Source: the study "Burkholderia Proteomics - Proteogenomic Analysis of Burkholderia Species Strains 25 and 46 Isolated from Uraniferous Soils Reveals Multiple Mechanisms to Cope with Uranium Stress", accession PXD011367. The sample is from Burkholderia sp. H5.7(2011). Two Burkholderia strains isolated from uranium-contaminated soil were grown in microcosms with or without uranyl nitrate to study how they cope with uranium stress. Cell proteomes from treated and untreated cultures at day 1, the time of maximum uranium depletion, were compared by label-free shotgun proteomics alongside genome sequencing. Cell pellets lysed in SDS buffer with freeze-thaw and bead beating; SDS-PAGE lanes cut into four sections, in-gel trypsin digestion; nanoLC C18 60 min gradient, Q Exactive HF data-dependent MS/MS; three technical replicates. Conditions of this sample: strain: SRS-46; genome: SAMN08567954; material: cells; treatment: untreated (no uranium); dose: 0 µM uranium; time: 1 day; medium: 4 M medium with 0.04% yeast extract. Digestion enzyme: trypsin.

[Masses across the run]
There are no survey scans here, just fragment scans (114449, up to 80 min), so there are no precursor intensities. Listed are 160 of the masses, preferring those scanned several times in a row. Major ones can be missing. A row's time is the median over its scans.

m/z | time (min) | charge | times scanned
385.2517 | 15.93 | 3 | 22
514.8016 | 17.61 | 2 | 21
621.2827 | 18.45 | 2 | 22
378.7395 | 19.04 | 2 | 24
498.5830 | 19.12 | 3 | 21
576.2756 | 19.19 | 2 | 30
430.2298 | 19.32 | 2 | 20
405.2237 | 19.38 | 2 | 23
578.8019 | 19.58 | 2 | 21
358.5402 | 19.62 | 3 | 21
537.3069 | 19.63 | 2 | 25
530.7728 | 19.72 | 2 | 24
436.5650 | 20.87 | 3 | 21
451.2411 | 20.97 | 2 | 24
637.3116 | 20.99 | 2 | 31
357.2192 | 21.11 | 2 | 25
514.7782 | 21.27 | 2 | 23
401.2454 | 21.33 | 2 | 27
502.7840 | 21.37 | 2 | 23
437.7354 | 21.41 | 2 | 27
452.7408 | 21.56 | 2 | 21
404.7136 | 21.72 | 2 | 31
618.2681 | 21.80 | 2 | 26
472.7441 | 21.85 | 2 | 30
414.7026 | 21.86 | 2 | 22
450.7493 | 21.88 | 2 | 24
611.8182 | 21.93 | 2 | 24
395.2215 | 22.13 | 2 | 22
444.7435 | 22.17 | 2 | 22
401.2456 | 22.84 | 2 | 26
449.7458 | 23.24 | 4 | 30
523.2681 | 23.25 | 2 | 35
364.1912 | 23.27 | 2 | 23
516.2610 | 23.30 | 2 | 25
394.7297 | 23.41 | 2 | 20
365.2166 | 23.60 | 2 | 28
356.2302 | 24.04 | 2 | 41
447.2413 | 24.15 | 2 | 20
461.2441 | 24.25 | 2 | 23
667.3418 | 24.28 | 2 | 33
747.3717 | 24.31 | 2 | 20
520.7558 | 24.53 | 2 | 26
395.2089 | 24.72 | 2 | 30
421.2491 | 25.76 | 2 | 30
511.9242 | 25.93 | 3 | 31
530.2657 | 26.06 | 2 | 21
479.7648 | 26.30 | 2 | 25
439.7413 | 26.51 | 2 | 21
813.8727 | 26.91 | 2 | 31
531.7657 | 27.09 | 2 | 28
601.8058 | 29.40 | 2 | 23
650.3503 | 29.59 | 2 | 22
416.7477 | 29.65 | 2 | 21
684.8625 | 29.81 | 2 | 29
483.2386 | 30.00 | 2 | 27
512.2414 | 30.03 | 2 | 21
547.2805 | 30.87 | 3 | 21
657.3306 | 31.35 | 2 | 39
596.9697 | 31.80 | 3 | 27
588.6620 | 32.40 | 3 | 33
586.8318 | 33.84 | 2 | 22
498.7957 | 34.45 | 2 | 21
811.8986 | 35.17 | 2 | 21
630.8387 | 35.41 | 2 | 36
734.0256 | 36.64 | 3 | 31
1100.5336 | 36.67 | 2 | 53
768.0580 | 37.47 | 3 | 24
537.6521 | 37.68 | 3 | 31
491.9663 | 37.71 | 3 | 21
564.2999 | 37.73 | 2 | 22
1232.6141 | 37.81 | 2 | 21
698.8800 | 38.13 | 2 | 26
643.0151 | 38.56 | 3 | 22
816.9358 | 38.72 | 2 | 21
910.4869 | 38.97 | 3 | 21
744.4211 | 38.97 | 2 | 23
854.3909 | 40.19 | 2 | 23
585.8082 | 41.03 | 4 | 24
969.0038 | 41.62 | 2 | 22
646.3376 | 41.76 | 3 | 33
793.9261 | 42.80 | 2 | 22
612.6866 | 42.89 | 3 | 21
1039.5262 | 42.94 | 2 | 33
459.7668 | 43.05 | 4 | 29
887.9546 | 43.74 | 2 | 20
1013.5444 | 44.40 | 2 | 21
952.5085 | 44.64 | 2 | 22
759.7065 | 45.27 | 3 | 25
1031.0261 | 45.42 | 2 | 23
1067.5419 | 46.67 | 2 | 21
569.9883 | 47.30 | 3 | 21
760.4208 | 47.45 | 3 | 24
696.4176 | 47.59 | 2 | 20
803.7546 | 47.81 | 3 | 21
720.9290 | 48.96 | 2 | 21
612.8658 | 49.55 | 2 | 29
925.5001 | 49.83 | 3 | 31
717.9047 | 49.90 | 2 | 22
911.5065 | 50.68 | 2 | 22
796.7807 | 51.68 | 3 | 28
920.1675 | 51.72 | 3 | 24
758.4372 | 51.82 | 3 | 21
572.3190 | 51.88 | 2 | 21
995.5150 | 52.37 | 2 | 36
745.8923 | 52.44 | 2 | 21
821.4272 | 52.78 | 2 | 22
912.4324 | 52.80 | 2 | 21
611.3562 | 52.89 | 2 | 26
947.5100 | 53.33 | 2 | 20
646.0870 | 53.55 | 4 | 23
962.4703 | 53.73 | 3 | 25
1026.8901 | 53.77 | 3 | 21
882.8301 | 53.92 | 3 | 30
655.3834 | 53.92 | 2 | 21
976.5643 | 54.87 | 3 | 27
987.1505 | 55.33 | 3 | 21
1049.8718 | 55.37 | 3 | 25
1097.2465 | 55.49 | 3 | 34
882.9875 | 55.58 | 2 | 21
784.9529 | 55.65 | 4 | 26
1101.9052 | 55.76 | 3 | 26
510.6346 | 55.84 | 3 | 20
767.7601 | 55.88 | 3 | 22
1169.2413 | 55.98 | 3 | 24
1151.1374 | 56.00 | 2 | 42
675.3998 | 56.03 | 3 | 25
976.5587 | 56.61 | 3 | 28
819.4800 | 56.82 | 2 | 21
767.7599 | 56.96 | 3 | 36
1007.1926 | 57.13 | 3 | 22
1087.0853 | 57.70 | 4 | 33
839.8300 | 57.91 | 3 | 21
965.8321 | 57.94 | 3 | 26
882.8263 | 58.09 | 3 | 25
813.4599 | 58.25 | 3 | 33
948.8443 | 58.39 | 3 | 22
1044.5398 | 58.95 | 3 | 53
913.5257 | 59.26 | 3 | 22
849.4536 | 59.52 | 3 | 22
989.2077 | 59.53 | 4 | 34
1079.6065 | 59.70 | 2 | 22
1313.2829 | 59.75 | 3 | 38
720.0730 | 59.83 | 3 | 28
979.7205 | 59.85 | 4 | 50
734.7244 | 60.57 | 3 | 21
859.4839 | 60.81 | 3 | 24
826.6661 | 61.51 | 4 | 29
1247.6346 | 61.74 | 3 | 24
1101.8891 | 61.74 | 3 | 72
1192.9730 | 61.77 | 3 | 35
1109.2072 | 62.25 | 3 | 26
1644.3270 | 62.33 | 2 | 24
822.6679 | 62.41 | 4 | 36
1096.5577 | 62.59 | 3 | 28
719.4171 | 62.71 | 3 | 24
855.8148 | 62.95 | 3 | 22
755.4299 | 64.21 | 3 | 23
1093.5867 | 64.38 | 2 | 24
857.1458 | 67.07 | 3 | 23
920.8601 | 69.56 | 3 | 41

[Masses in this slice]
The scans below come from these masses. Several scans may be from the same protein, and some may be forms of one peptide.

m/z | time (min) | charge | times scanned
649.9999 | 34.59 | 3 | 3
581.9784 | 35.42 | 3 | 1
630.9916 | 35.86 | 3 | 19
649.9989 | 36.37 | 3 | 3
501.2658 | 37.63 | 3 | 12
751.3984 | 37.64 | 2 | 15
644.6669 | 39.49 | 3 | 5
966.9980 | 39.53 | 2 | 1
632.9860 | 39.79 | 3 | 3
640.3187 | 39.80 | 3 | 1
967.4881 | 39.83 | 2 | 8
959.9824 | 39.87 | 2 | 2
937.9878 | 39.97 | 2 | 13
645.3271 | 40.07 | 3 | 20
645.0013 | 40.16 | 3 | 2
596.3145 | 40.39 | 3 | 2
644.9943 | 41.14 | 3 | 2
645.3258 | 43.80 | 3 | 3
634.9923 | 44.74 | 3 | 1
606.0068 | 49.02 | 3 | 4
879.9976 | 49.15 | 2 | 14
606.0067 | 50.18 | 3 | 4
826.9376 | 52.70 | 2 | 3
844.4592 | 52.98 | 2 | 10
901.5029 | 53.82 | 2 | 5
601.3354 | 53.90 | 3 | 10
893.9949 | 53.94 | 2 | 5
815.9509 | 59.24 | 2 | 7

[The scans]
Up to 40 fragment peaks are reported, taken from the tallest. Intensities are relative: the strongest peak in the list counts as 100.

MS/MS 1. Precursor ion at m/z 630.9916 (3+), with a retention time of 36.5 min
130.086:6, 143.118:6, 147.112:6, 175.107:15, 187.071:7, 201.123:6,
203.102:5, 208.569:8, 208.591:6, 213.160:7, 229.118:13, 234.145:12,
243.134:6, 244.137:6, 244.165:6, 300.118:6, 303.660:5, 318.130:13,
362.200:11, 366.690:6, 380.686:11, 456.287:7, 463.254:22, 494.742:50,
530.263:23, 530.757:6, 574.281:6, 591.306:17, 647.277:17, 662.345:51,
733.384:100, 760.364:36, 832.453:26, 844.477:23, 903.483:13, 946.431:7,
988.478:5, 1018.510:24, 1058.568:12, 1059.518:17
Peak assignments: 733.384 [y8]; 662.345 [y7]; 494.742 [b8^2]; 760.364 [b6]; 832.453 [y9]; 1018.510 [y11]; 530.263 [b9^2]; 463.254 [y5]; 591.306 [y6]; 647.277 [b5]; 1059.518 [b9]; 229.118 [ID internal]; 903.483 [y10]; 234.145 [y2]; 380.686 [b6^2]; 362.200 [y4]; 187.071 [DA internal]; 147.112 [y1]; 243.134 [EL internal]; 201.123 [ID-CO internal]; 574.281 [y6-NH3]; 130.086 [y1-NH3]; 988.478 [b8]
Plausible peptides:
* M(ox)NKQELIDAVAAQTGASK, confident, 99%
Protein: Bacterial DNA-binding family protein (hupB, A0A081V8L5, Burkholderia cepacia)

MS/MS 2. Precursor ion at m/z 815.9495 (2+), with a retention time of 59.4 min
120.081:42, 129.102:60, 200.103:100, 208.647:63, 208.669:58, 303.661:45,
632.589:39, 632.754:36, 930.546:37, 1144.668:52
Peak assignments: 200.103 [b2]; 129.102 [y1-H2O]; 1144.668 [y10]; 930.546 [y8]
Plausible peptides:
* AQTGETLDTLLEVIK, tentative, 60%
Protein: Bacterial DNA-binding family protein (hupB, A0A081V8L5, Burkholderia cepacia), if the peptide is right

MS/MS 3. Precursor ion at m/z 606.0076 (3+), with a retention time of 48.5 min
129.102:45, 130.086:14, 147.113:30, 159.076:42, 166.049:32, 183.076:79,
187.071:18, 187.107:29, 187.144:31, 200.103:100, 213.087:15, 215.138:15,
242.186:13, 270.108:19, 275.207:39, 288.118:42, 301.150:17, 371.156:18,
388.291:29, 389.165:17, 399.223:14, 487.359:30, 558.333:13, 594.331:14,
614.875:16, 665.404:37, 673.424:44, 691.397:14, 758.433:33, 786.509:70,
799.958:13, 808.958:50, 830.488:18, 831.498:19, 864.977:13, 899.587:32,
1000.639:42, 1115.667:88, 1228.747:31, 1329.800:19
Peak assignments: 200.103 [b2]; 1115.667 [y9]; 183.076 [b2-NH3]; 786.509 [y6]; 808.958 [y14^2]; 129.102 [y1-H2O]; 673.424 [y5]; 159.076 [TG internal]; 1000.639 [y8]; 288.118 [TGE internal]; 275.207 [y2]; 665.404 [y11^2]; 758.433 [y13^2]; 899.587 [y7]; 1228.747 [y10]; 187.144 [TL-CO internal]; 147.113 [y1]; 487.359 [y4]; 388.291 [y3]; 270.108 [TGE-H2O internal]; 1329.800 [y11]; 187.071 [GE internal]; 389.165 [TGET internal]; 301.150 [b3]; 614.875 [y10^2]; 215.138 [TL internal]; 130.086 [y1-NH3]; 399.223 [LE(cam)V internal]; 799.958 [y14-H2O^2]; 558.333 [y9^2]; 242.186 [IK internal]
Plausible peptides:
* AQTGETLDTLLE(cam)VIKK, fairly confident, 90%
Protein: Bacterial DNA-binding family protein (hupB, A0A081V8L5, Burkholderia cepacia)

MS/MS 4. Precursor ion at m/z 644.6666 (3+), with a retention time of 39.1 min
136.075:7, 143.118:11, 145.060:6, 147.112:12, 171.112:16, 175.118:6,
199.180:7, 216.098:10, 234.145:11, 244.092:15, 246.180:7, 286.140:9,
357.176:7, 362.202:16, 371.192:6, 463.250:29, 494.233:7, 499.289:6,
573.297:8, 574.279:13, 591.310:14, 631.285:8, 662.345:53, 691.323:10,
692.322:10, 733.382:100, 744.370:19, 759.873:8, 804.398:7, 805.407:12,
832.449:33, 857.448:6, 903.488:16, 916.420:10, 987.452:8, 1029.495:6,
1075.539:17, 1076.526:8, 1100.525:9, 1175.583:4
Against scan 1, the neutral mass is about 41.03 Da heavier. Shared peaks include scan 1's y2, y4, y5, y6, y7, y8, y9 and y10. Moved by the same mass: scan 1's b8 to 1029.495, b9 to 1100.525.
Peak assignments: 733.382 [y8]; 662.345 [y7]; 832.449 [y9]; 463.250 [y5]; 744.370 [b6]; 1075.539 [y11]; 903.488 [y10]; 362.202 [y4]; 171.112 [AV internal]; 244.092 [D(cam)A internal]; 591.310 [y6]; 574.279 [y6-NH3]; 805.407 [b15-H2O^2]; 147.112 [y1]; 234.145 [y2]; 143.118 [AV-CO internal]; 216.098 [GAS internal]; 286.140 [ID(cam) internal]; 1100.525 [b9]; 631.285 [b5]; 573.297 [y6-H2O]; 357.176 [ID(cam)A internal]; 857.448 [b7]; 499.289 [KQEL internal]; 371.192 [QEL internal]; 1029.495 [b8]
Plausible peptides:
* MNKQELID(cam)AVAAQTGASK, fairly confident, 90%
Protein: Bacterial DNA-binding family protein (hupB, A0A081V8L5, Burkholderia cepacia)

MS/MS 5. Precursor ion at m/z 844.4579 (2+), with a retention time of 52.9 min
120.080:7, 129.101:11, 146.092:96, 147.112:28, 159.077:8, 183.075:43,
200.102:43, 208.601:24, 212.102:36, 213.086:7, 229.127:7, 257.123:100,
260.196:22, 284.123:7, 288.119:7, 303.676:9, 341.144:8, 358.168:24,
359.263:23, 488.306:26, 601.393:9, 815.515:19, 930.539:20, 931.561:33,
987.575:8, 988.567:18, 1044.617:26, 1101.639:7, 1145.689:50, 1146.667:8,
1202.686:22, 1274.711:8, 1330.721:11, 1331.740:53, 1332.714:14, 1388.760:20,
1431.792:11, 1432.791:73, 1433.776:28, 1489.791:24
Compared with scan 3, the neutral mass is about 128.10 Da lighter. The peaks in common include scan 3's y1. Shifted by that mass: that scan's y3 to 260.196 (y2 here), y4 to 359.263 (y3 here).
Peak assignments: 257.123 [b2]; 147.112 [y1]; 488.306 [y4]; 358.168 [b3]; 359.263 [y3]; 260.196 [y2]; 930.539 [y8]; 815.515 [y7]; 129.101 [y1-H2O]; 1431.792 [y13]; 1330.721 [y12]; 601.393 [y5]; 341.144 [b3-NH3]; 288.119 [TGE internal]; 229.127 [a2]
Plausible peptides:
* (cam)-AQTGETLDTLLEVIK, tentative, 60%
* AQTGE(cam)TLDTLLEVIK, doubtful, 10%
The peaks do not settle the modification site.
Protein: Bacterial DNA-binding family protein (hupB, A0A081V8L5, Burkholderia cepacia), if the peptide is right

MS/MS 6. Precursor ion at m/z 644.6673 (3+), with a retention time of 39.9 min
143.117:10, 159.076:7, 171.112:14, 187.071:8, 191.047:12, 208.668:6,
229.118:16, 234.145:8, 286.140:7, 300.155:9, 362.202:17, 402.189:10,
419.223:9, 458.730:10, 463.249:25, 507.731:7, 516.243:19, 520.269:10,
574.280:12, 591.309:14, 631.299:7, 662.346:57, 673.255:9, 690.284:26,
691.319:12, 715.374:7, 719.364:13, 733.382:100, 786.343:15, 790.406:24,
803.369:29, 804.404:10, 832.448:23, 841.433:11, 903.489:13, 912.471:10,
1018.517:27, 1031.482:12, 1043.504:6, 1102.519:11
Peak assignments: 733.382 [y8]; 662.346 [y7]; 1018.517 [y11]; 463.249 [y5]; 832.448 [y9]; 362.202 [y4]; 229.118 [ID internal]; 171.112 [AV internal]; 591.309 [y6]; 903.489 [y10]; 574.280 [y6-NH3]; 143.117 [AV-CO internal]; 300.155 [IDA internal]; 187.071 [DA internal]; 234.145 [y2]; 286.140 [DAV internal]; 715.374 [y8-H2O]; 159.076 [TG internal]
Plausible peptides:
* (cam)-MNKQELIDAVAAQTGASK, doubtful, 35%
* MNKQE(cam)LIDAVAAQTGASK, doubtful, 15%
* M(cam)NKQELIDAVAAQTGASK, doubtful, 15%
* MNK(cam)QELIDAVAAQTGASK, doubtful, 5%
The peaks do not settle the modification site.
Protein: Bacterial DNA-binding family protein (hupB, A0A081V8L5, Burkholderia cepacia), if the peptide is right

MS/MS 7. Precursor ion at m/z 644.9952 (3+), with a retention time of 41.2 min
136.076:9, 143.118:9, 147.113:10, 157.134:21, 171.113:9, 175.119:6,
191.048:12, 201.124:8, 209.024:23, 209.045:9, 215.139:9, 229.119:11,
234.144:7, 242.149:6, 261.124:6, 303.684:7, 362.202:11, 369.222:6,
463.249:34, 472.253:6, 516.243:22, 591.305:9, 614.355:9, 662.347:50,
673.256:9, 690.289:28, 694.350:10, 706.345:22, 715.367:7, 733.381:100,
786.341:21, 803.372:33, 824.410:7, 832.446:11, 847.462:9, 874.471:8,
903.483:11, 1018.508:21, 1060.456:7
Relative to scan 1, this peptide measures about 42.01 Da heavier. Recurring here: scan 1's y4, y5, y6, y7, y8, y9, y10 and y11.
Peak assignments: 733.381 [y8]; 662.347 [y7]; 463.249 [y5]; 1018.508 [y11]; 229.119 [ID internal]; 903.483 [y10]; 832.446 [y9]; 362.202 [y4]; 147.113 [y1]; 171.113 [AV internal]; 591.305 [y6]; 143.118 [AV-CO internal]; 201.124 [ID-CO internal]; 234.144 [y2]; 715.367 [y8-H2O]; 242.149 [AVA internal]
Plausible peptides:
* (ac)-M(ox)NKQELIDAVAAQTGASK, fairly confident, 95%
Protein: Bacterial DNA-binding family protein (hupB, A0A081V8L5, Burkholderia cepacia)

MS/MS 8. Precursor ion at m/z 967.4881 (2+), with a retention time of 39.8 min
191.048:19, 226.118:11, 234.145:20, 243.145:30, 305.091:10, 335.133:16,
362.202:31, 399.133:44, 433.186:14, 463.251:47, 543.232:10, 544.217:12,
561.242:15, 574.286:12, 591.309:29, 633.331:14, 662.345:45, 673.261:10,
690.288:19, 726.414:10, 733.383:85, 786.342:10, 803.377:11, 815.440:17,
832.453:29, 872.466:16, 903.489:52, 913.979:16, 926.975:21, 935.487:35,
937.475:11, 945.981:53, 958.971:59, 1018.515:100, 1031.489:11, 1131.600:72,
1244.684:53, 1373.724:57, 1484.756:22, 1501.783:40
Relative to scan 1, the neutral mass is about 43.01 Da heavier. The peaks in common include scan 1's y4, y5, y6, y7, y8, y9, y10 and y11. Moved by the same mass: that scan's b5 to 690.288, b6 to 803.377, b8 to 1031.489.
Peak assignments: 1018.515 [y11]; 733.383 [y8]; 1131.600 [y12]; 958.971 [precursor-NH3^2]; 1373.724 [y14]; 1244.684 [y13]; 903.489 [y10]; 463.251 [y5]; 662.345 [y7]; 1501.783 [y15]; 935.487 [precursor-CH4SO^2]; 362.202 [y4]; 243.145 [NK internal]; 591.309 [y6]; 832.453 [y9]; 1484.756 [y15-NH3]; 234.145 [y2]; 191.048 [b1]; 690.288 [b5]; 815.440 [y16^2]; 872.466 [y17^2]; 561.242 [b4]; 433.186 [b3]; 574.286 [y6-NH3]; 544.217 [b4-NH3]; 803.377 [b6]; 1031.489 [b8]; 673.261 [b5-NH3]; 543.232 [b4-H2O]; 305.091 [b2]; 786.342 [b6-NH3]
Plausible peptides:
* (carb)-M(ox)NKQELIDAVAAQTGASK, fairly confident, 90%
Protein: Bacterial DNA-binding family protein (hupB, A0A081V8L5, Burkholderia cepacia)

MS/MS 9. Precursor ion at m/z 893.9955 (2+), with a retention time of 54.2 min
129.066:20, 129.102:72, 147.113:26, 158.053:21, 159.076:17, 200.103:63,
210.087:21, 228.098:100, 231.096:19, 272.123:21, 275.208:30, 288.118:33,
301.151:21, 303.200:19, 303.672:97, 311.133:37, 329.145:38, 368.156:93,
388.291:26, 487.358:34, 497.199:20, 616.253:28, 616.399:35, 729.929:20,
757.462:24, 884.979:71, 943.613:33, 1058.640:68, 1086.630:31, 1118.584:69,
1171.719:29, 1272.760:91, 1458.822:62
Compared with scan 3, the neutral mass is about 29.02 Da lighter. Shared peaks include that scan's y1, y2, y3 and y4.
Peak assignments: 228.098 [b2]; 368.156 [b4-H2O]; 1272.760 [y11]; 129.102 [y1-H2O]; 884.979 [precursor-H2O^2]; 1058.640 [y9]; 200.103 [a2]; 1458.822 [y13]; 329.145 [b3]; 311.133 [b3-H2O]; 616.399 [y5]; 487.358 [y4]; 943.613 [y8]; 288.118 [TGE internal]; 275.208 [y2]; 1171.719 [y10]; 616.253 [b6]; 147.113 [y1]; 388.291 [y3]; 301.151 [a3]; 210.087 [b2-H2O]; 497.199 [b5-H2O]; 729.929 [y13^2]; 231.096 [ET internal]; 159.076 [TG internal]
Plausible peptides:
* (fo)-AQTGETLDTLLEVIKK, fairly confident, 85%
Protein: Bacterial DNA-binding family protein (hupB, A0A081V8L5, Burkholderia cepacia)

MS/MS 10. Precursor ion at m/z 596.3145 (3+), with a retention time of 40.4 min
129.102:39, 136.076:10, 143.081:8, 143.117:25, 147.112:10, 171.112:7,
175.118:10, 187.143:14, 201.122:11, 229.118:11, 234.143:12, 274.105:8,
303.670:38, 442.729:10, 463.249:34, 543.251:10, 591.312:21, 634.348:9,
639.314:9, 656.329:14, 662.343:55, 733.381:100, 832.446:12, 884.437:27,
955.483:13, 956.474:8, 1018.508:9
Compared with scan 4, the neutral mass is about 145.06 Da lighter. Recurring here: scan 4's y1, y2, y5, y6, y7, y8 and y9. Moved by the same mass: that scan's b8 to 884.437 (b7 here), b9 to 955.483 (b8 here).
Peak assignments: 733.381 [y8]; 662.343 [y7]; 129.102 [y1-H2O]; 463.249 [y5]; 884.437 [b7]; 143.117 [AV-CO internal]; 591.312 [y6]; 656.329 [b5]; 955.483 [b8]; 832.446 [y9]; 234.143 [y2]; 201.122 [ID-CO internal]; 229.118 [ID internal]; 442.729 [b7^2]; 147.112 [y1]; 543.251 [b4]; 639.314 [b5-NH3]; 1018.508 [y11]; 143.081 [AA internal]; 171.112 [AV internal]
Plausible peptides:
* (carb)-NKQELIDAVAAQTGASK, leaning, 75%
* NK(carb)QELIDAVAAQTGASK, doubtful, 10%
The peaks do not settle the modification site.
Protein: Bacterial DNA-binding family protein (hupB, A0A081V8L5, Burkholderia cepacia)

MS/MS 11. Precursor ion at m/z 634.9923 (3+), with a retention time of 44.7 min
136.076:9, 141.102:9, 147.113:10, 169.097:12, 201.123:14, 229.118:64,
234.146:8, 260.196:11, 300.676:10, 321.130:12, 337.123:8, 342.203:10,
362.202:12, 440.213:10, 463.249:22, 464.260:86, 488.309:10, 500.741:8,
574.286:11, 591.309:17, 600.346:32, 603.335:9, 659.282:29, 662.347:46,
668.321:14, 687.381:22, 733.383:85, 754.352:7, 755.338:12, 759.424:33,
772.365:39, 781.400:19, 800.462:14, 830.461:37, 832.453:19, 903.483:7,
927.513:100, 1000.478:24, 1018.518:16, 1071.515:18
Relative to scan 4, the neutral mass is about 29.02 Da lighter. Recurring here: that scan's y2, y4, y5, y6, y7, y8, y9 and y10. Moved by the same mass: that scan's b8 to 1000.478, b9 to 1071.515.
Peak assignments: 733.383 [y8]; 229.118 [ID internal]; 662.347 [y7]; 772.365 [b6]; 659.282 [b5]; 1000.478 [b8]; 463.249 [y5]; 832.453 [y9]; 1071.515 [b9]; 591.309 [y6]; 1018.518 [y11]; 201.123 [ID-CO internal]; 362.202 [y4]; 755.338 [b6-NH3]; 574.286 [y6-NH3]; 342.203 [LID internal]; 147.113 [y1]; 500.741 [b8^2]; 234.146 [y2]; 903.483 [y10]; 754.352 [b6-H2O]
Plausible peptides:
* (fo)-MNKQELIDAVAAQTGASK, leaning, 75%
Protein: Bacterial DNA-binding family protein (hupB, A0A081V8L5, Burkholderia cepacia), if the peptide is right

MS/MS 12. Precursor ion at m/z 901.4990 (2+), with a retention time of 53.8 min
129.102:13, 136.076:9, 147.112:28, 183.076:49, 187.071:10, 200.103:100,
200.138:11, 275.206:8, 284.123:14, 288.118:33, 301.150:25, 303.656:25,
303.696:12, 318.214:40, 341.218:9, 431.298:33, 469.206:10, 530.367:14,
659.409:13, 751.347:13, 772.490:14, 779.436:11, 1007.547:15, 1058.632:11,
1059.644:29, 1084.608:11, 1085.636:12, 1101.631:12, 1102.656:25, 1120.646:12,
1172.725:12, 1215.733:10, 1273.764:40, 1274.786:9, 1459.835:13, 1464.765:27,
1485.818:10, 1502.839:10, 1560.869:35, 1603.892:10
Compared with scan 3, the neutral mass is about 14.02 Da lighter. Shared peaks include scan 3's b2, b3 and y1. Shifted by that mass: that scan's y5 to 659.409, y6 to 772.490.
Peak assignments: 200.103 [b2]; 183.076 [b2-NH3]; 318.214 [y2]; 431.298 [y3]; 288.118 [TGE internal]; 147.112 [y1]; 301.150 [b3]; 772.490 [y6]; 530.367 [y4]; 284.123 [b3-NH3]; 129.102 [y1-H2O]; 659.409 [y5]; 187.071 [GE internal]; 469.206 [b5-H2O]
Plausible peptides:
* AQTGETLDTLLEVIK(carb)K, fairly confident, 85%
Protein: Bacterial DNA-binding family protein (hupB, A0A081V8L5, Burkholderia cepacia)

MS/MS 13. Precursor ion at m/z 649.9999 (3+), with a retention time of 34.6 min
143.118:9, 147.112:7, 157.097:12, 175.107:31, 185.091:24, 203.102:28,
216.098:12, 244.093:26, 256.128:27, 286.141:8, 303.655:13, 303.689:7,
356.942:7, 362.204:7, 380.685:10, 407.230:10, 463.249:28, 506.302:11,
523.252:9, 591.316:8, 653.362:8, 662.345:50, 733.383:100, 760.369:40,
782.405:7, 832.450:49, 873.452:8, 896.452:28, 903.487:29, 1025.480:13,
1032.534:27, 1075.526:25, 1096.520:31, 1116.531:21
Against scan 1, this peptide measures about 57.02 Da heavier. Shared peaks include that scan's y1, y4, y5, y6, y7, y8, y9 and y10. Shifted by that mass, divided by the ion's charge: that scan's b8^2 to 523.252, b9 to 1116.531, y11 to 1075.526.
Peak assignments: 733.383 [y8]; 662.345 [y7]; 832.450 [y9]; 760.369 [b6]; 903.487 [y10]; 463.249 [y5]; 244.093 [D(cam)A internal]; 1075.526 [y11]; 1116.531 [b9]; 216.098 [GAS internal]; 380.685 [b6^2]; 523.252 [b8^2]; 873.452 [b7]; 591.316 [y6]; 286.141 [ID(cam) internal]; 362.204 [y4]; 147.112 [y1]
Plausible peptides:
* M(ox)NKQELID(cam)AVAAQTGASK, fairly confident, 90%
Protein: Bacterial DNA-binding family protein (hupB, A0A081V8L5, Burkholderia cepacia)

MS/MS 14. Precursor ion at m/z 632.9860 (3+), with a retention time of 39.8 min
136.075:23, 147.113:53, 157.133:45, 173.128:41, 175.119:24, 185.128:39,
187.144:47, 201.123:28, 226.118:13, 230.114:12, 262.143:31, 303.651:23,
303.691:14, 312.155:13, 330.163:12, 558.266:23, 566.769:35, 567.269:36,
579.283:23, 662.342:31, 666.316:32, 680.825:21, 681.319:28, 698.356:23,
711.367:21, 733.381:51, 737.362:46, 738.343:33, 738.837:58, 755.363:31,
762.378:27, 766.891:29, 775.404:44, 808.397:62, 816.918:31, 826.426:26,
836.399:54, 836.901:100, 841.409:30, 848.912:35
Peak assignments: 147.113 [y1]; 733.381 [y8]; 662.342 [y7]; 762.378 [y15^2]; 826.426 [y16^2]; 698.356 [y14^2]
Plausible peptides:
* MNKQELIDAVAAQTGASK, carrying a sodium ion in place of a proton (+21.982 Da) at an undetermined site, tentative, 40%
Protein: Bacterial DNA-binding family protein (hupB, A0A081V8L5, Burkholderia cepacia), if the peptide is right

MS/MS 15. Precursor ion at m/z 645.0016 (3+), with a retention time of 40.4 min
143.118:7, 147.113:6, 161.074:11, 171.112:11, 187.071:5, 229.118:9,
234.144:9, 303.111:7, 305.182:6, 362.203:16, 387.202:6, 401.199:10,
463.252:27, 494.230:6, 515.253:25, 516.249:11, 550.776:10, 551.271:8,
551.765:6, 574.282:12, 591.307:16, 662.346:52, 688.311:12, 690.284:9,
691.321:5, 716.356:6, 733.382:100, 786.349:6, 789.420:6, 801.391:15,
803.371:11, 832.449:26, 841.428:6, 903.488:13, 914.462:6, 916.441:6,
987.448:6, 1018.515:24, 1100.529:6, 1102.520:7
Same precursor as scan 7. The peaks in common include scan 7's y4, y5, y6, y7, y8, y9, y10 and y11.
Peak assignments: 733.382 [y8]; 662.346 [y7]; 463.252 [y5]; 832.449 [y9]; 1018.515 [y11]; 591.307 [y6]; 362.203 [y4]; 903.488 [y10]; 574.282 [y6-NH3]; 171.112 [AV internal]; 229.118 [ID internal]; 234.144 [y2]; 551.271 [b9^2]; 143.118 [AV-CO internal]; 147.113 [y1]; 305.182 [y3]; 716.356 [y8-NH3]; 187.071 [DA internal]
Plausible peptides:
* (ac)-M(ox)NKQELIDAVAAQTGASK, fairly confident, 90%
* M(ox)NK(ac)QELIDAVAAQTGASK, doubtful, 10%
The peaks do not settle the modification site.
Protein: Bacterial DNA-binding family protein (hupB, A0A081V8L5, Burkholderia cepacia)

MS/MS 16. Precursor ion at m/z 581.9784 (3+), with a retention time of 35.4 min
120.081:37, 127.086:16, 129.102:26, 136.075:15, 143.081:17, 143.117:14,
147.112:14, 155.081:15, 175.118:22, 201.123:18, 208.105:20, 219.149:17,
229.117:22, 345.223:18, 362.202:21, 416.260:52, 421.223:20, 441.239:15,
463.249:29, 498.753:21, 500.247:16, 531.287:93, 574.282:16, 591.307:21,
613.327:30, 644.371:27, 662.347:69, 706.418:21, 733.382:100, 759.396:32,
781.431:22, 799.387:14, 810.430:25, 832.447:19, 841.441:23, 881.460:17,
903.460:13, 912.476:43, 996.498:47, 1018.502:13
Relative to scan 4, this peptide measures about 188.06 Da lighter. Recurring here: scan 4's y1, y4, y5, y6, y7, y8 and y9. Moved by the same mass: scan 4's b8 to 841.441 (b7 here), b9 to 912.476 (b8 here).
Peak assignments: 733.382 [y8]; 662.347 [y7]; 912.476 [b8]; 613.327 [b5]; 463.249 [y5]; 129.102 [y1-H2O]; 841.441 [b7]; 362.202 [y4]; 591.307 [y6]; 421.223 [b7^2]; 832.447 [y9]; 500.247 [b4]; 574.282 [y6-NH3]; 147.112 [y1]; 1018.502 [y11]
Plausible peptides:
* NKQELIDAVAAQTGASK, confident, 99%
Protein: Bacterial DNA-binding family protein (hupB, A0A081V8L5, Burkholderia cepacia)

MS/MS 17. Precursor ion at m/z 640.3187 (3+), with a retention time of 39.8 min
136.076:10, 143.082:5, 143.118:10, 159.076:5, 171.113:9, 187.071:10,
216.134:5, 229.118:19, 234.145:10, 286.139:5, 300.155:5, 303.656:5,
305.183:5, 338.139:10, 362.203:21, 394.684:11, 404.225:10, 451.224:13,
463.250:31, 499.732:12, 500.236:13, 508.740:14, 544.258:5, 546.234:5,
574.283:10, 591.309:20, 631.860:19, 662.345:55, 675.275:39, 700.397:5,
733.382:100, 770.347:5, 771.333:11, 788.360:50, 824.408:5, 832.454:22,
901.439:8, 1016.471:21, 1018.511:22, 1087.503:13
Compared with scan 1, the neutral mass is about 27.98 Da heavier. Shared peaks include that scan's y2, y4, y5, y6, y7, y8, y9 and y11. Moved by the same mass, divided by the ion's charge: that scan's b5 to 675.275, b6 to 788.360, b6^2 to 394.684, b8 to 1016.471, b8^2 to 508.740.
Peak assignments: 733.382 [y8]; 662.345 [y7]; 788.360 [b6]; 675.275 [b5]; 463.250 [y5]; 1018.511 [y11]; 832.454 [y9]; 362.203 [y4]; 1016.471 [b8]; 591.309 [y6]; 229.118 [ID internal]; 508.740 [b8^2]; 500.236 [b8-H2O^2+i]; 1087.503 [b9]; 451.224 [b7^2]; 499.732 [b8-H2O^2]; 394.684 [b6^2]; 771.333 [b6-NH3]; 234.145 [y2]; 574.283 [y6-NH3]; 143.118 [AV-CO internal]; 338.139 [b5^2]; 187.071 [DA internal]; 171.113 [AV internal]; 901.439 [b7]; 286.139 [DAV internal]; 544.258 [b9^2]; 143.082 [AA internal]; 546.234 [b4]; 770.347 [b6-H2O]; 305.183 [y3]; 159.076 [TG internal]; 300.155 [IDA internal]; 216.134 [y2-H2O]
Plausible peptides:
* (fo)-M(ox)NKQELIDAVAAQTGASK, leaning, 80%
Protein: Bacterial DNA-binding family protein (hupB, A0A081V8L5, Burkholderia cepacia), if the peptide is right

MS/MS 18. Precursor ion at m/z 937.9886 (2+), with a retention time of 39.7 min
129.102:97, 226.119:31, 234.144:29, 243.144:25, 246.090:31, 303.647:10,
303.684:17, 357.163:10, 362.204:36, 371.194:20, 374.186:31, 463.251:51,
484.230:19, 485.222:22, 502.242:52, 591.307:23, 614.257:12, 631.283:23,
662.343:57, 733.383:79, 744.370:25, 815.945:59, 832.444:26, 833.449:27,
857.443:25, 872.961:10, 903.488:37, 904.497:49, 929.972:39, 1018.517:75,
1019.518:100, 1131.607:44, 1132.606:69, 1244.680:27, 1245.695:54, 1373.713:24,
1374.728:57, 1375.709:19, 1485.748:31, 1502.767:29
Compared with scan 4, the neutral mass is about 57.02 Da lighter. Recurring here: scan 4's y2, y4, y5, y6, y7, y8, y9 and y10. Moved by the same mass: that scan's y11 to 1018.517.
Peak assignments: 129.102 [y1-H2O]; 733.383 [y8]; 1018.517 [y11]; 662.343 [y7]; 502.242 [b4]; 463.251 [y5]; 1131.607 [y12]; 903.488 [y10]; 362.204 [y4]; 374.186 [b3]; 246.090 [b2]; 234.144 [y2]; 1244.680 [y13]; 833.449 [y9+i]; 832.444 [y9]; 744.370 [b6]; 243.144 [NK internal]; 857.443 [b7]; 1373.713 [y14]; 631.283 [b5]; 591.307 [y6]; 485.222 [b4-NH3]; 371.194 [QEL internal]; 484.230 [b4-H2O]; 614.257 [b5-NH3]; 357.163 [b3-NH3]
Plausible peptides:
* MNKQELIDAVAAQTGASK, confident, 99%
Protein: Bacterial DNA-binding family protein (hupB, A0A081V8L5, Burkholderia cepacia)

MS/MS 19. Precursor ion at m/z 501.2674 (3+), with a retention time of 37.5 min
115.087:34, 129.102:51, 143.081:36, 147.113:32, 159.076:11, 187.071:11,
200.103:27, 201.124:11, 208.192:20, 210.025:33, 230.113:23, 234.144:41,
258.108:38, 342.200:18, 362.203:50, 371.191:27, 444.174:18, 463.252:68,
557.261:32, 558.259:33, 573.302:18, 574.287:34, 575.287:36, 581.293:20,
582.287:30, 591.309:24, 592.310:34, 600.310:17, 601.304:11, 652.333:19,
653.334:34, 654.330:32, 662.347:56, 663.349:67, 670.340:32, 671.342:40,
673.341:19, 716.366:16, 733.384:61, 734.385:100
Against scan 16, the neutral mass is about 242.13 Da lighter. Shared peaks include that scan's y1, y4, y5, y6, y7 and y8. Moved by the same mass: scan 16's b4 to 258.108 (b2 here), b5 to 371.191 (b3 here), b8 to 670.340 (b6 here).
Peak assignments: 463.252 [y5]; 733.384 [y8]; 662.347 [y7]; 129.102 [y1-H2O]; 362.203 [y4]; 234.144 [y2]; 258.108 [b2]; 143.081 [AA internal]; 574.287 [y6-NH3]; 115.087 [AA-CO internal]; 147.113 [y1]; 670.340 [b6]; 371.191 [b3]; 200.103 [AQ internal]; 591.309 [y6]; 230.113 [a2]; 581.293 [b5-H2O]; 652.333 [b6-H2O]; 573.302 [y6-H2O]; 342.200 [LID internal]; 187.071 [DA internal]; 159.076 [TG internal]
Plausible peptides:
* QELIDAVAAQTGASK, confident, 99%
Protein: Bacterial DNA-binding family protein (hupB, A0A081V8L5, Burkholderia cepacia)

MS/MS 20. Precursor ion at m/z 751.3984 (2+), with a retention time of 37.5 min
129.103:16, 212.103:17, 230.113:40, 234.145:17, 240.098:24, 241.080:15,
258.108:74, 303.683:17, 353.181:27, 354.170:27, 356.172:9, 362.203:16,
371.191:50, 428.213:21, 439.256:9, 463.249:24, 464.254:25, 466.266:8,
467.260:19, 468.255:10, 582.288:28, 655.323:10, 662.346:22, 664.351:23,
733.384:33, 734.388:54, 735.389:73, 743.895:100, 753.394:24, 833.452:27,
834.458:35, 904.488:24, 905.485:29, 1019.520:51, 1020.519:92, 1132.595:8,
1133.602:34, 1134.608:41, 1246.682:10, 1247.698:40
Same neutral mass as scan 19, in a different charge state and at about the same time. Shared peaks include that scan's b2, b3, y2, y4, y5, y7 and y8.
Peak assignments: 258.108 [b2]; 371.191 [b3]; 230.113 [a2]; 733.384 [y8]; 353.181 [b3-H2O]; 463.249 [y5]; 240.098 [b2-H2O]; 662.346 [y7]; 234.145 [y2]; 362.203 [y4]; 129.103 [y1-H2O]; 241.080 [b2-NH3]; 466.266 [b4-H2O]
Plausible peptides:
* QELIDAVAAQTGASK, confident, 99%
Protein: Bacterial DNA-binding family protein (hupB, A0A081V8L5, Burkholderia cepacia)

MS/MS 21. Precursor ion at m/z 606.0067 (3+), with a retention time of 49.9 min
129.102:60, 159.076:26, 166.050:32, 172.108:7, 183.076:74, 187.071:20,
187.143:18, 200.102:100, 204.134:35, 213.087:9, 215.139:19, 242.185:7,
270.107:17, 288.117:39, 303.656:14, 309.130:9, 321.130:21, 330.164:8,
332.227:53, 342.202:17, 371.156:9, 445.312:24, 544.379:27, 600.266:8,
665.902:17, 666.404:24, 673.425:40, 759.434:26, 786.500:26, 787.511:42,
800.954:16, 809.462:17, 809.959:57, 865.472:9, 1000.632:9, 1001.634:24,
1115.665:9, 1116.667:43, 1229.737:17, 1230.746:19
The same precursor as scan 3. A modification may sit on another residue here, which would move the fragments between the two sites. Recurring here: scan 3's b2, y5, y6, y8 and y9.
Peak assignments: 200.102 [b2]; 183.076 [b2-NH3]; 129.102 [y1-H2O]; 332.227 [y2]; 673.425 [y5]; 288.117 [TGE internal]; 544.379 [y4]; 786.500 [y6]; 445.312 [y3]; 342.202 [LEV internal]; 270.107 [TGE-H2O internal]; 1115.665 [y9]; 1000.632 [y8]; 330.164 [TLD internal]; 172.108 [a2]
Plausible peptides:
* AQTGETLDTLLEVIK(cam)K, tentative, 60%
* AQTGETLDTLLEVIKK(cam), doubtful, 15%
The peaks do not settle the modification site.
Protein: Bacterial DNA-binding family protein (hupB, A0A081V8L5, Burkholderia cepacia), if the peptide is right

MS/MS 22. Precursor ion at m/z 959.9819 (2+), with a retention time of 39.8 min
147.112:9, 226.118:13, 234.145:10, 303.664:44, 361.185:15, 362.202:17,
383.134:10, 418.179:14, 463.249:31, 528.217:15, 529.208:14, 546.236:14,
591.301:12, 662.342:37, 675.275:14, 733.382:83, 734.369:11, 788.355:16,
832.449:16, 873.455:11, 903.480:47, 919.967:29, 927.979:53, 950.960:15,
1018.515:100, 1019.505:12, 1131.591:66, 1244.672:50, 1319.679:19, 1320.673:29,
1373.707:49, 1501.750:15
Against scan 1, the neutral mass is about 28.00 Da heavier. Shared peaks include scan 1's y4, y5, y6, y7, y8, y9, y10 and y11. Shifted by that mass: scan 1's b5 to 675.275, b6 to 788.355.
Peak assignments: 1018.515 [y11]; 733.382 [y8]; 1131.591 [y12]; 927.979 [precursor-CH4SO^2]; 1244.672 [y13]; 1373.707 [y14]; 903.480 [y10]; 662.342 [y7]; 463.249 [y5]; 362.202 [y4]; 832.449 [y9]; 788.355 [b6]; 950.960 [precursor-H2O^2]; 528.217 [b4-H2O]; 529.208 [b4-NH3]; 546.236 [b4]; 418.179 [b3]; 675.275 [b5]; 591.301 [y6]; 234.145 [y2]; 147.112 [y1]
Plausible peptides:
* M(ox)NK(fo)QELIDAVAAQTGASK, tentative, 60%
* (fo)-M(ox)NKQELIDAVAAQTGASK, doubtful, 25%
The peaks do not settle the modification site.
Protein: Bacterial DNA-binding family protein (hupB, A0A081V8L5, Burkholderia cepacia)

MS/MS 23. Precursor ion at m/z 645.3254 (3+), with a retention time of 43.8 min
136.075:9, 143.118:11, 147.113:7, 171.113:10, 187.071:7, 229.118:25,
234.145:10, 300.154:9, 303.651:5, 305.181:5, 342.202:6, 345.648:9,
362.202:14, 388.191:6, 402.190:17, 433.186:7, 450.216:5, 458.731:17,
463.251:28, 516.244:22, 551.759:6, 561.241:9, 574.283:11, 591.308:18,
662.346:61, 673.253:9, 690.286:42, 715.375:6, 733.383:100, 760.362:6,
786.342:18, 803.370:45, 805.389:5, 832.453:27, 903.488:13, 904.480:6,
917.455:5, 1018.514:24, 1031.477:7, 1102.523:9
Same neutral mass as scan 8, in a different charge state, but 4 min later. Shared peaks include that scan's y4, y5, y6, y7, y8, y9, y10 and y11.
Peak assignments: 733.383 [y8]; 662.346 [y7]; 803.370 [b6]; 690.286 [b5]; 463.251 [y5]; 832.453 [y9]; 229.118 [ID internal]; 1018.514 [y11]; 516.244 [b8^2]; 786.342 [b6-NH3]; 591.308 [y6]; 458.731 [b7^2]; 402.190 [b6^2]; 362.202 [y4]; 903.488 [y10]; 143.118 [AV-CO internal]; 574.283 [y6-NH3]; 171.113 [AV internal]; 234.145 [y2]; 1102.523 [b9]; 345.648 [b5^2]; 561.241 [b4]; 300.154 [IDA internal]; 147.113 [y1]; 433.186 [b3]; 187.071 [DA internal]; 1031.477 [b8]; 551.759 [b9^2]; 715.375 [y8-H2O]; 342.202 [LID internal]; 450.216 [b7-NH3^2]; 305.181 [y3]
Plausible peptides:
* (carb)-M(ox)NKQELIDAVAAQTGASK, leaning, 80%
* M(ox)NK(carb)QELIDAVAAQTGASK, doubtful, 10%
The peaks do not settle the modification site.
Protein: Bacterial DNA-binding family protein (hupB, A0A081V8L5, Burkholderia cepacia)

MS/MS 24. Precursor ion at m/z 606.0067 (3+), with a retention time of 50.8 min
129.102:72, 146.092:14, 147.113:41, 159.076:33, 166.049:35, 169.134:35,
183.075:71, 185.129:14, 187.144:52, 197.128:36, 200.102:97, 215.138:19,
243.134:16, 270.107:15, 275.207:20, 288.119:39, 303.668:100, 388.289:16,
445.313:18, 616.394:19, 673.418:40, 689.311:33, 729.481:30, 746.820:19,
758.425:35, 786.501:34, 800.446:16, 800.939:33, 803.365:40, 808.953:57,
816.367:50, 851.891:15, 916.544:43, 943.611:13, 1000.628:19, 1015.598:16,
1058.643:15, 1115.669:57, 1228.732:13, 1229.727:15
Peak assignments: 200.102 [b2]; 129.102 [y1-H2O]; 183.075 [b2-NH3]; 1115.669 [y9]; 808.953 [y14^2]; 187.144 [TL-CO internal]; 816.367 [b8]; 147.113 [y1]; 673.418 [y5]; 288.119 [TGE internal]; 197.128 [TL-H2O internal]; 758.425 [y13^2]; 786.501 [y6]; 159.076 [TG internal]; 275.207 [y2]; 215.138 [TL internal]; 1000.628 [y8]; 388.289 [y3]; 800.446 [y14-NH3^2]; 270.107 [TGE-H2O internal]; 1229.727 [y10+i]; 1228.732 [y10]
Plausible peptides:
* AQTGETLDTLLE(cam)VIKK, tentative, 45%
* AQTGETLD(cam)TLLEVIKK, doubtful, 20%
* AQTGE(cam)TLDTLLEVIKK, doubtful, 5%
The peaks do not settle the modification site.
Protein: Bacterial DNA-binding family protein (hupB, A0A081V8L5, Burkholderia cepacia), if the peptide is right

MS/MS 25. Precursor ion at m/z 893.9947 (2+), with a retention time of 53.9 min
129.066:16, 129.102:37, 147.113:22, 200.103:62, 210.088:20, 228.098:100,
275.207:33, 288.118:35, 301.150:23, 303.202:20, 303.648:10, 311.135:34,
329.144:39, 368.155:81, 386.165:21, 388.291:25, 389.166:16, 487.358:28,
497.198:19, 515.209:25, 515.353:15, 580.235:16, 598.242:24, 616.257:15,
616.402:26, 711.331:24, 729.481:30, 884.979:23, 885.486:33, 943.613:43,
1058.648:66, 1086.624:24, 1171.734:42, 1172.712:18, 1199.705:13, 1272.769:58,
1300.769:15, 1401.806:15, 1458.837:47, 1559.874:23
The same precursor as scan 9 and at about the same time. Recurring here: that scan's y3, y4, y5, y8, y9, y10, y11 and y13.
Peak assignments: 228.098 [b2]; 368.155 [b4-H2O]; 1058.648 [y9]; 200.103 [a2]; 1272.769 [y11]; 1458.837 [y13]; 943.613 [y8]; 1171.734 [y10]; 329.144 [b3]; 129.102 [y1-H2O]; 288.118 [TGE internal]; 311.135 [b3-H2O]; 275.207 [y2]; 885.486 [precursor-NH3^2]; 729.481 [y6]; 487.358 [y4]; 616.402 [y5]; 388.291 [y3]; 515.209 [b5]; 711.331 [b7-H2O]; 598.242 [b6-H2O]; 1559.874 [y14]; 301.150 [a3]; 884.979 [precursor-H2O^2]; 147.113 [y1]; 386.165 [b4]; 210.088 [b2-H2O]; 497.198 [b5-H2O]; 389.166 [TGET internal]; 616.257 [b6]; 1401.806 [y12]
Plausible peptides:
* (fo)-AQTGETLDTLLEVIKK, fairly confident, 85%
Protein: Bacterial DNA-binding family protein (hupB, A0A081V8L5, Burkholderia cepacia)

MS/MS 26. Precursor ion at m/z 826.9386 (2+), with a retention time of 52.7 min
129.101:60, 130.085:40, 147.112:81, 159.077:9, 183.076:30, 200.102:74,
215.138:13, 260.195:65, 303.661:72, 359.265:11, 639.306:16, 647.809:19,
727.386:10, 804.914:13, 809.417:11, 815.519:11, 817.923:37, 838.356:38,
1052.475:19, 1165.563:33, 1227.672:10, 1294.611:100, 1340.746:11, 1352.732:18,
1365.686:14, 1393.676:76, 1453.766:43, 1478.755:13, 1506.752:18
Relative to scan 3, this peptide measures about 163.14 Da lighter. The peaks in common include that scan's b2 and y1. Shifted by that mass, divided by the ion's charge: scan 3's y14^2 to 727.386 (y13^2 here).
Peak assignments: 1294.611 [b12]; 147.112 [y1]; 1393.676 [b13]; 200.102 [b2]; 260.195 [y2]; 129.101 [y1-H2O]; 1453.766 [y13]; 130.085 [y1-NH3]; 838.356 [b8]; 817.923 [precursor-H2O^2]; 1165.563 [b11]; 183.076 [b2-NH3]; 1052.475 [b10]; 1506.752 [b14]; 1352.732 [y12]; 1365.686 [a13]; 1478.755 [a14]; 215.138 [TL internal]; 359.265 [y3]; 815.519 [y7]; 727.386 [y13^2]; 159.077 [TG internal]
Plausible peptides:
* AQTGETLDTLLEVIK with a sodium ion in place of a proton (+21.982 Da); the site is not settled, fairly confident, 90%
Protein: Bacterial DNA-binding family protein (hupB, A0A081V8L5, Burkholderia cepacia)

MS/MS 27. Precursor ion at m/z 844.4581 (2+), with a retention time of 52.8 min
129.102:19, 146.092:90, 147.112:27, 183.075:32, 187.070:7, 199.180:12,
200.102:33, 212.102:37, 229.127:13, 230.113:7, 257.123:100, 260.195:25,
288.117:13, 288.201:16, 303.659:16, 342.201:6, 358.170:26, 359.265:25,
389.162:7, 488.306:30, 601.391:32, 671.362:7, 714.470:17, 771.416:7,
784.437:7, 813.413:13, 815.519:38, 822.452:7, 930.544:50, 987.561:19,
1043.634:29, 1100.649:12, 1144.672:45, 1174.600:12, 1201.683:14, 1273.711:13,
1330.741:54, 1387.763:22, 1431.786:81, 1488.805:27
Peak assignments: 257.123 [b2]; 1431.786 [y13]; 1330.741 [y12]; 930.544 [y8]; 1144.672 [y10]; 815.519 [y7]; 212.102 [QT-H2O internal]; 601.391 [y5]; 488.306 [y4]; 1043.634 [y9]; 147.112 [y1]; 358.170 [b3]; 359.265 [y3]; 260.195 [y2]; 129.102 [y1-H2O]; 714.470 [y6]; 1273.711 [y11]; 229.127 [a2]; 288.117 [TGE internal]; 230.113 [QT internal]; 389.162 [TGET internal]; 187.070 [GE internal]; 771.416 [y14-H2O^2]; 342.201 [LEV internal]
Plausible peptides:
* (cam)-AQTGETLDTLLEVIK, tentative, 45%
* AQTGE(cam)TLDTLLEVIK, doubtful, 20%
The peaks do not settle the modification site.
Protein: Bacterial DNA-binding family protein (hupB, A0A081V8L5, Burkholderia cepacia), if the peptide is right

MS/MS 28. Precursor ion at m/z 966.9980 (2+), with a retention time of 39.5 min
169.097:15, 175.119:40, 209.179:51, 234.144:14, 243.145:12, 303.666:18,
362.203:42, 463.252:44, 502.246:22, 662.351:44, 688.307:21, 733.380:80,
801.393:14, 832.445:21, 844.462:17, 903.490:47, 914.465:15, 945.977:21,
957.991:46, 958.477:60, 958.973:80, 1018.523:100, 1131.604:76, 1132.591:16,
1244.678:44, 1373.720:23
The same neutral mass as scan 15, at another charge. Recurring here: scan 15's y2, y4, y5, y7, y8, y9, y10 and y11.
Peak assignments: 1018.523 [y11]; 733.380 [y8]; 958.973 [precursor-NH3^2+i]; 1131.604 [y12]; 958.477 [precursor-NH3^2]; 903.490 [y10]; 957.991 [precursor-H2O^2]; 662.351 [y7]; 463.252 [y5]; 1244.678 [y13]; 362.203 [y4]; 1373.720 [y14]; 832.445 [y9]; 234.144 [y2]; 243.145 [NK internal]
Plausible peptides:
* (ac)-M(ox)NKQELIDAVAAQTGASK, fairly confident, 85%
* M(ox)NK(ac)QELIDAVAAQTGASK, doubtful, 15%
The peaks do not settle the modification site.
Protein: Bacterial DNA-binding family protein (hupB, A0A081V8L5, Burkholderia cepacia)

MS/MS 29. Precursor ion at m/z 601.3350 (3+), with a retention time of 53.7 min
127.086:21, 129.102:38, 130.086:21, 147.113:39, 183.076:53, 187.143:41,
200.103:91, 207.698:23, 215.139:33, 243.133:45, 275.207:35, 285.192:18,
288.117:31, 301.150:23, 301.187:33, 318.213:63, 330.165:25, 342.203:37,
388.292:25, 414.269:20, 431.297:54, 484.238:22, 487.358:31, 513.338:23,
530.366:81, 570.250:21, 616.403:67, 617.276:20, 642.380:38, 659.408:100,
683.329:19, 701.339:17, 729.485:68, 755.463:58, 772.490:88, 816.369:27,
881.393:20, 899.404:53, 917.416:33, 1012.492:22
Same neutral mass as scan 12, at another charge and at about the same time. The peaks in common include scan 12's b2, b3, y1, y2, y3, y4, y5 and y6.
Peak assignments: 659.408 [y5]; 200.103 [b2]; 772.490 [y6]; 530.366 [y4]; 318.213 [y2]; 755.463 [y6-NH3]; 431.297 [y3]; 183.076 [b2-NH3]; 899.404 [b9-H2O]; 243.133 [LE internal]; 187.143 [TL-CO internal]; 147.113 [y1]; 642.380 [y5-NH3]; 129.102 [y1-H2O]; 342.203 [LEV internal]; 301.187 [y2-NH3]; 215.139 [TL internal]; 917.416 [b9]; 288.117 [TGE internal]; 816.369 [b8]; 330.165 [TLD internal]; 301.150 [b3]; 513.338 [y4-NH3]; 1012.492 [b10-H2O]; 130.086 [y1-NH3]; 570.250 [b6-H2O]; 414.269 [y3-NH3]; 683.329 [b7-H2O]; 285.192 [IK(carb) internal]; 701.339 [b7]
Plausible peptides:
* AQTGETLDTLLEVIK(carb)K, fairly confident, 90%
Protein: Bacterial DNA-binding family protein (hupB, A0A081V8L5, Burkholderia cepacia)

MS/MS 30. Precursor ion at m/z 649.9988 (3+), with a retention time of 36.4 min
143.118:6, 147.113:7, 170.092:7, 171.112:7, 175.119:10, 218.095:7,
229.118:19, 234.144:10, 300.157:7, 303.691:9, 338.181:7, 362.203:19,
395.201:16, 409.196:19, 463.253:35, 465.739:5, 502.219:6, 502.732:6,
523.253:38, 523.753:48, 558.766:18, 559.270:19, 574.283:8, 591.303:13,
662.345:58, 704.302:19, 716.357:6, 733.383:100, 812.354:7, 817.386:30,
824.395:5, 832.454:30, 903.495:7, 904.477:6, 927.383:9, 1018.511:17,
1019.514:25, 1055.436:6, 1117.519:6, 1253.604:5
Peak assignments: 733.383 [y8]; 662.345 [y7]; 523.753 [b8^2+i]; 523.253 [b8^2]; 463.253 [y5]; 832.454 [y9]; 817.386 [b6]; 229.118 [ID internal]; 409.196 [b6^2]; 559.270 [b9^2+i]; 704.302 [b5]; 362.203 [y4]; 558.766 [b9^2]; 1018.511 [y11]; 591.303 [y6]; 234.144 [y2]; 574.283 [y6-NH3]; 147.113 [y1]; 300.157 [IDA internal]; 903.495 [y10]; 171.112 [AV internal]; 143.118 [AV-CO internal]; 716.357 [y8-NH3]; 465.739 [b7^2]
Plausible peptides:
* (cam)-M(ox)NKQELIDAVAAQTGASK, doubtful, 30%
* M(ox)NKQE(cam)LIDAVAAQTGASK, doubtful, 30%
* M(ox)NK(cam)QELIDAVAAQTGASK, doubtful, 10%
The peaks do not settle the modification site.
Protein: Bacterial DNA-binding family protein (hupB, A0A081V8L5, Burkholderia cepacia), if the peptide is right

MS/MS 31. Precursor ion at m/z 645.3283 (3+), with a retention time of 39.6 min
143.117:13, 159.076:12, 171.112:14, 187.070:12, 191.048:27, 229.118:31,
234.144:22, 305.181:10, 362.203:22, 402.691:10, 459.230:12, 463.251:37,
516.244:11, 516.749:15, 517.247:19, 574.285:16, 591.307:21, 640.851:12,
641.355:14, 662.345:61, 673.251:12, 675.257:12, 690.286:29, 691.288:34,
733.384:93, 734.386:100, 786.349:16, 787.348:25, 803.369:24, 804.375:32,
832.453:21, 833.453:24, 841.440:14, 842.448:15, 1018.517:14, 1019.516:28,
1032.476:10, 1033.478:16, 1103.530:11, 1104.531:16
The same neutral mass as scan 8, in a different charge state and at about the same time. A modification may sit on another residue here, which would move the fragments between the two sites. The peaks in common include that scan's y2, y4, y5, y6, y7, y8, y9 and y11.
Peak assignments: 733.384 [y8]; 662.345 [y7]; 463.251 [y5]; 229.118 [ID internal]; 690.286 [b5]; 803.369 [b6]; 234.144 [y2]; 362.203 [y4]; 832.453 [y9]; 591.307 [y6]; 574.285 [y6-NH3]; 786.349 [b6-NH3]; 171.112 [AV internal]; 1018.517 [y11]; 143.117 [AV-CO internal]; 159.076 [TG internal]; 187.070 [DA internal]; 516.244 [b8^2]; 305.181 [y3]
Plausible peptides:
* M(ox)NK(carb)QELIDAVAAQTGASK, leaning, 70%
* (carb)-M(ox)NKQELIDAVAAQTGASK, doubtful, 20%
The peaks do not settle the modification site.
Protein: Bacterial DNA-binding family protein (hupB, A0A081V8L5, Burkholderia cepacia)

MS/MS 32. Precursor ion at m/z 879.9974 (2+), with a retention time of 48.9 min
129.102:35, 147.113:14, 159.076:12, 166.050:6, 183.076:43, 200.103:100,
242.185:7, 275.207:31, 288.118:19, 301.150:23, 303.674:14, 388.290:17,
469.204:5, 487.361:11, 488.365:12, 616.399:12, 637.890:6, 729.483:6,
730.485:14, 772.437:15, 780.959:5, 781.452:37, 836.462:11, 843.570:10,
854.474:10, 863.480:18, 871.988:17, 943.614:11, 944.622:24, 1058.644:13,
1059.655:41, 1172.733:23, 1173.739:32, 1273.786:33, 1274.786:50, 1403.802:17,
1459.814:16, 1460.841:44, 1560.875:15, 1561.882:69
Compared with scan 3, the neutral mass is about 57.02 Da lighter. Shared peaks include that scan's b2, b3, y1, y2, y3 and y4. Shifted by that mass: scan 3's y5 to 616.399, y6 to 729.483, y8 to 943.614, y9 to 1058.644.
Peak assignments: 200.103 [b2]; 183.076 [b2-NH3]; 129.102 [y1-H2O]; 275.207 [y2]; 301.150 [b3]; 288.118 [TGE internal]; 388.290 [y3]; 147.113 [y1]; 1058.644 [y9]; 616.399 [y5]; 487.361 [y4]; 943.614 [y8]; 729.483 [y6]; 469.204 [b5-H2O]
Plausible peptides:
* AQTGETLDTLLEVIKK, confident, 99%
Protein: Bacterial DNA-binding family protein (hupB, A0A081V8L5, Burkholderia cepacia)

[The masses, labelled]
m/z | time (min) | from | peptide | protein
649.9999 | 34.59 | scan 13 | M(ox)NKQELID(cam)AVAAQTGASK | hupB
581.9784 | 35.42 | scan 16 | NKQELIDAVAAQTGASK | hupB
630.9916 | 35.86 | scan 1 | M(ox)NKQELIDAVAAQTGASK | hupB
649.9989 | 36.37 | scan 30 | (cam)-M(ox)NKQELIDAVAAQTGASK (only a guess) | hupB, if the peptide is right
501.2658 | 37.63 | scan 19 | QELIDAVAAQTGASK | hupB
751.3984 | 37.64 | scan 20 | QELIDAVAAQTGASK | hupB
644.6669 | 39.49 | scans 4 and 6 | MNKQELID(cam)AVAAQTGASK | hupB
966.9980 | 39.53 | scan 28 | (ac)-M(ox)NKQELIDAVAAQTGASK (site uncertain) | hupB
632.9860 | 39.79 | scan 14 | MNKQELIDAVAAQTGASK with a sodium ion in place of a proton (+21.982 Da); the site is not settled (only a guess) | hupB, if the peptide is right
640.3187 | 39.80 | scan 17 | (fo)-M(ox)NKQELIDAVAAQTGASK (uncertain) | hupB, if the peptide is right
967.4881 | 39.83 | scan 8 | (carb)-M(ox)NKQELIDAVAAQTGASK | hupB
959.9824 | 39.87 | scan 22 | M(ox)NK(fo)QELIDAVAAQTGASK (site uncertain) | hupB
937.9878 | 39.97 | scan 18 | MNKQELIDAVAAQTGASK | hupB
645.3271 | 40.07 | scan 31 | M(ox)NK(carb)QELIDAVAAQTGASK (site uncertain) | hupB
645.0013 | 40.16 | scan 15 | (ac)-M(ox)NKQELIDAVAAQTGASK (site uncertain) | hupB
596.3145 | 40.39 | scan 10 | (carb)-NKQELIDAVAAQTGASK (site uncertain) | hupB
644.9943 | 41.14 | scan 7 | (ac)-M(ox)NKQELIDAVAAQTGASK | hupB
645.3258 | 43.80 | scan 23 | (carb)-M(ox)NKQELIDAVAAQTGASK (site uncertain) | hupB
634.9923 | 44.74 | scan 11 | (fo)-MNKQELIDAVAAQTGASK (uncertain) | hupB, if the peptide is right
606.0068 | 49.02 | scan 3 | AQTGETLDTLLE(cam)VIKK | hupB
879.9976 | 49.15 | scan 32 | AQTGETLDTLLEVIKK | hupB
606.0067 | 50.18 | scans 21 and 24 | AQTGETLDTLLEVIK(cam)K (uncertain) | hupB, if the peptide is right
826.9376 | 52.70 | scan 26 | AQTGETLDTLLEVIK and a sodium ion in place of a proton (+21.982 Da), position not fixed by the fragments | hupB
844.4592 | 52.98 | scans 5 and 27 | (cam)-AQTGETLDTLLEVIK (uncertain) | hupB, if the peptide is right
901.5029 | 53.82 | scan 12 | AQTGETLDTLLEVIK(carb)K | hupB
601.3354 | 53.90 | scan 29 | AQTGETLDTLLEVIK(carb)K | hupB
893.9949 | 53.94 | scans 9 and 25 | (fo)-AQTGETLDTLLEVIKK | hupB
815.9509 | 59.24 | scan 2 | AQTGETLDTLLEVIK (uncertain) | hupB, if the peptide is right

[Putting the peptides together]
- Scans 1, 3, 4, 7, 8, 9, 10, 12, 13, 15, 16, 18, 19, 20, 22, 23, 25, 26, 28, 29, 31 and 32: 5 peptides of Bacterial DNA-binding family protein (hupB, A0A081V8L5, Burkholderia cepacia). These scans cover residues 1-34 of its 92 residues. Scans 2, 5, 6, 11, 14, 17, 21, 24, 27 and 30 may belong here too.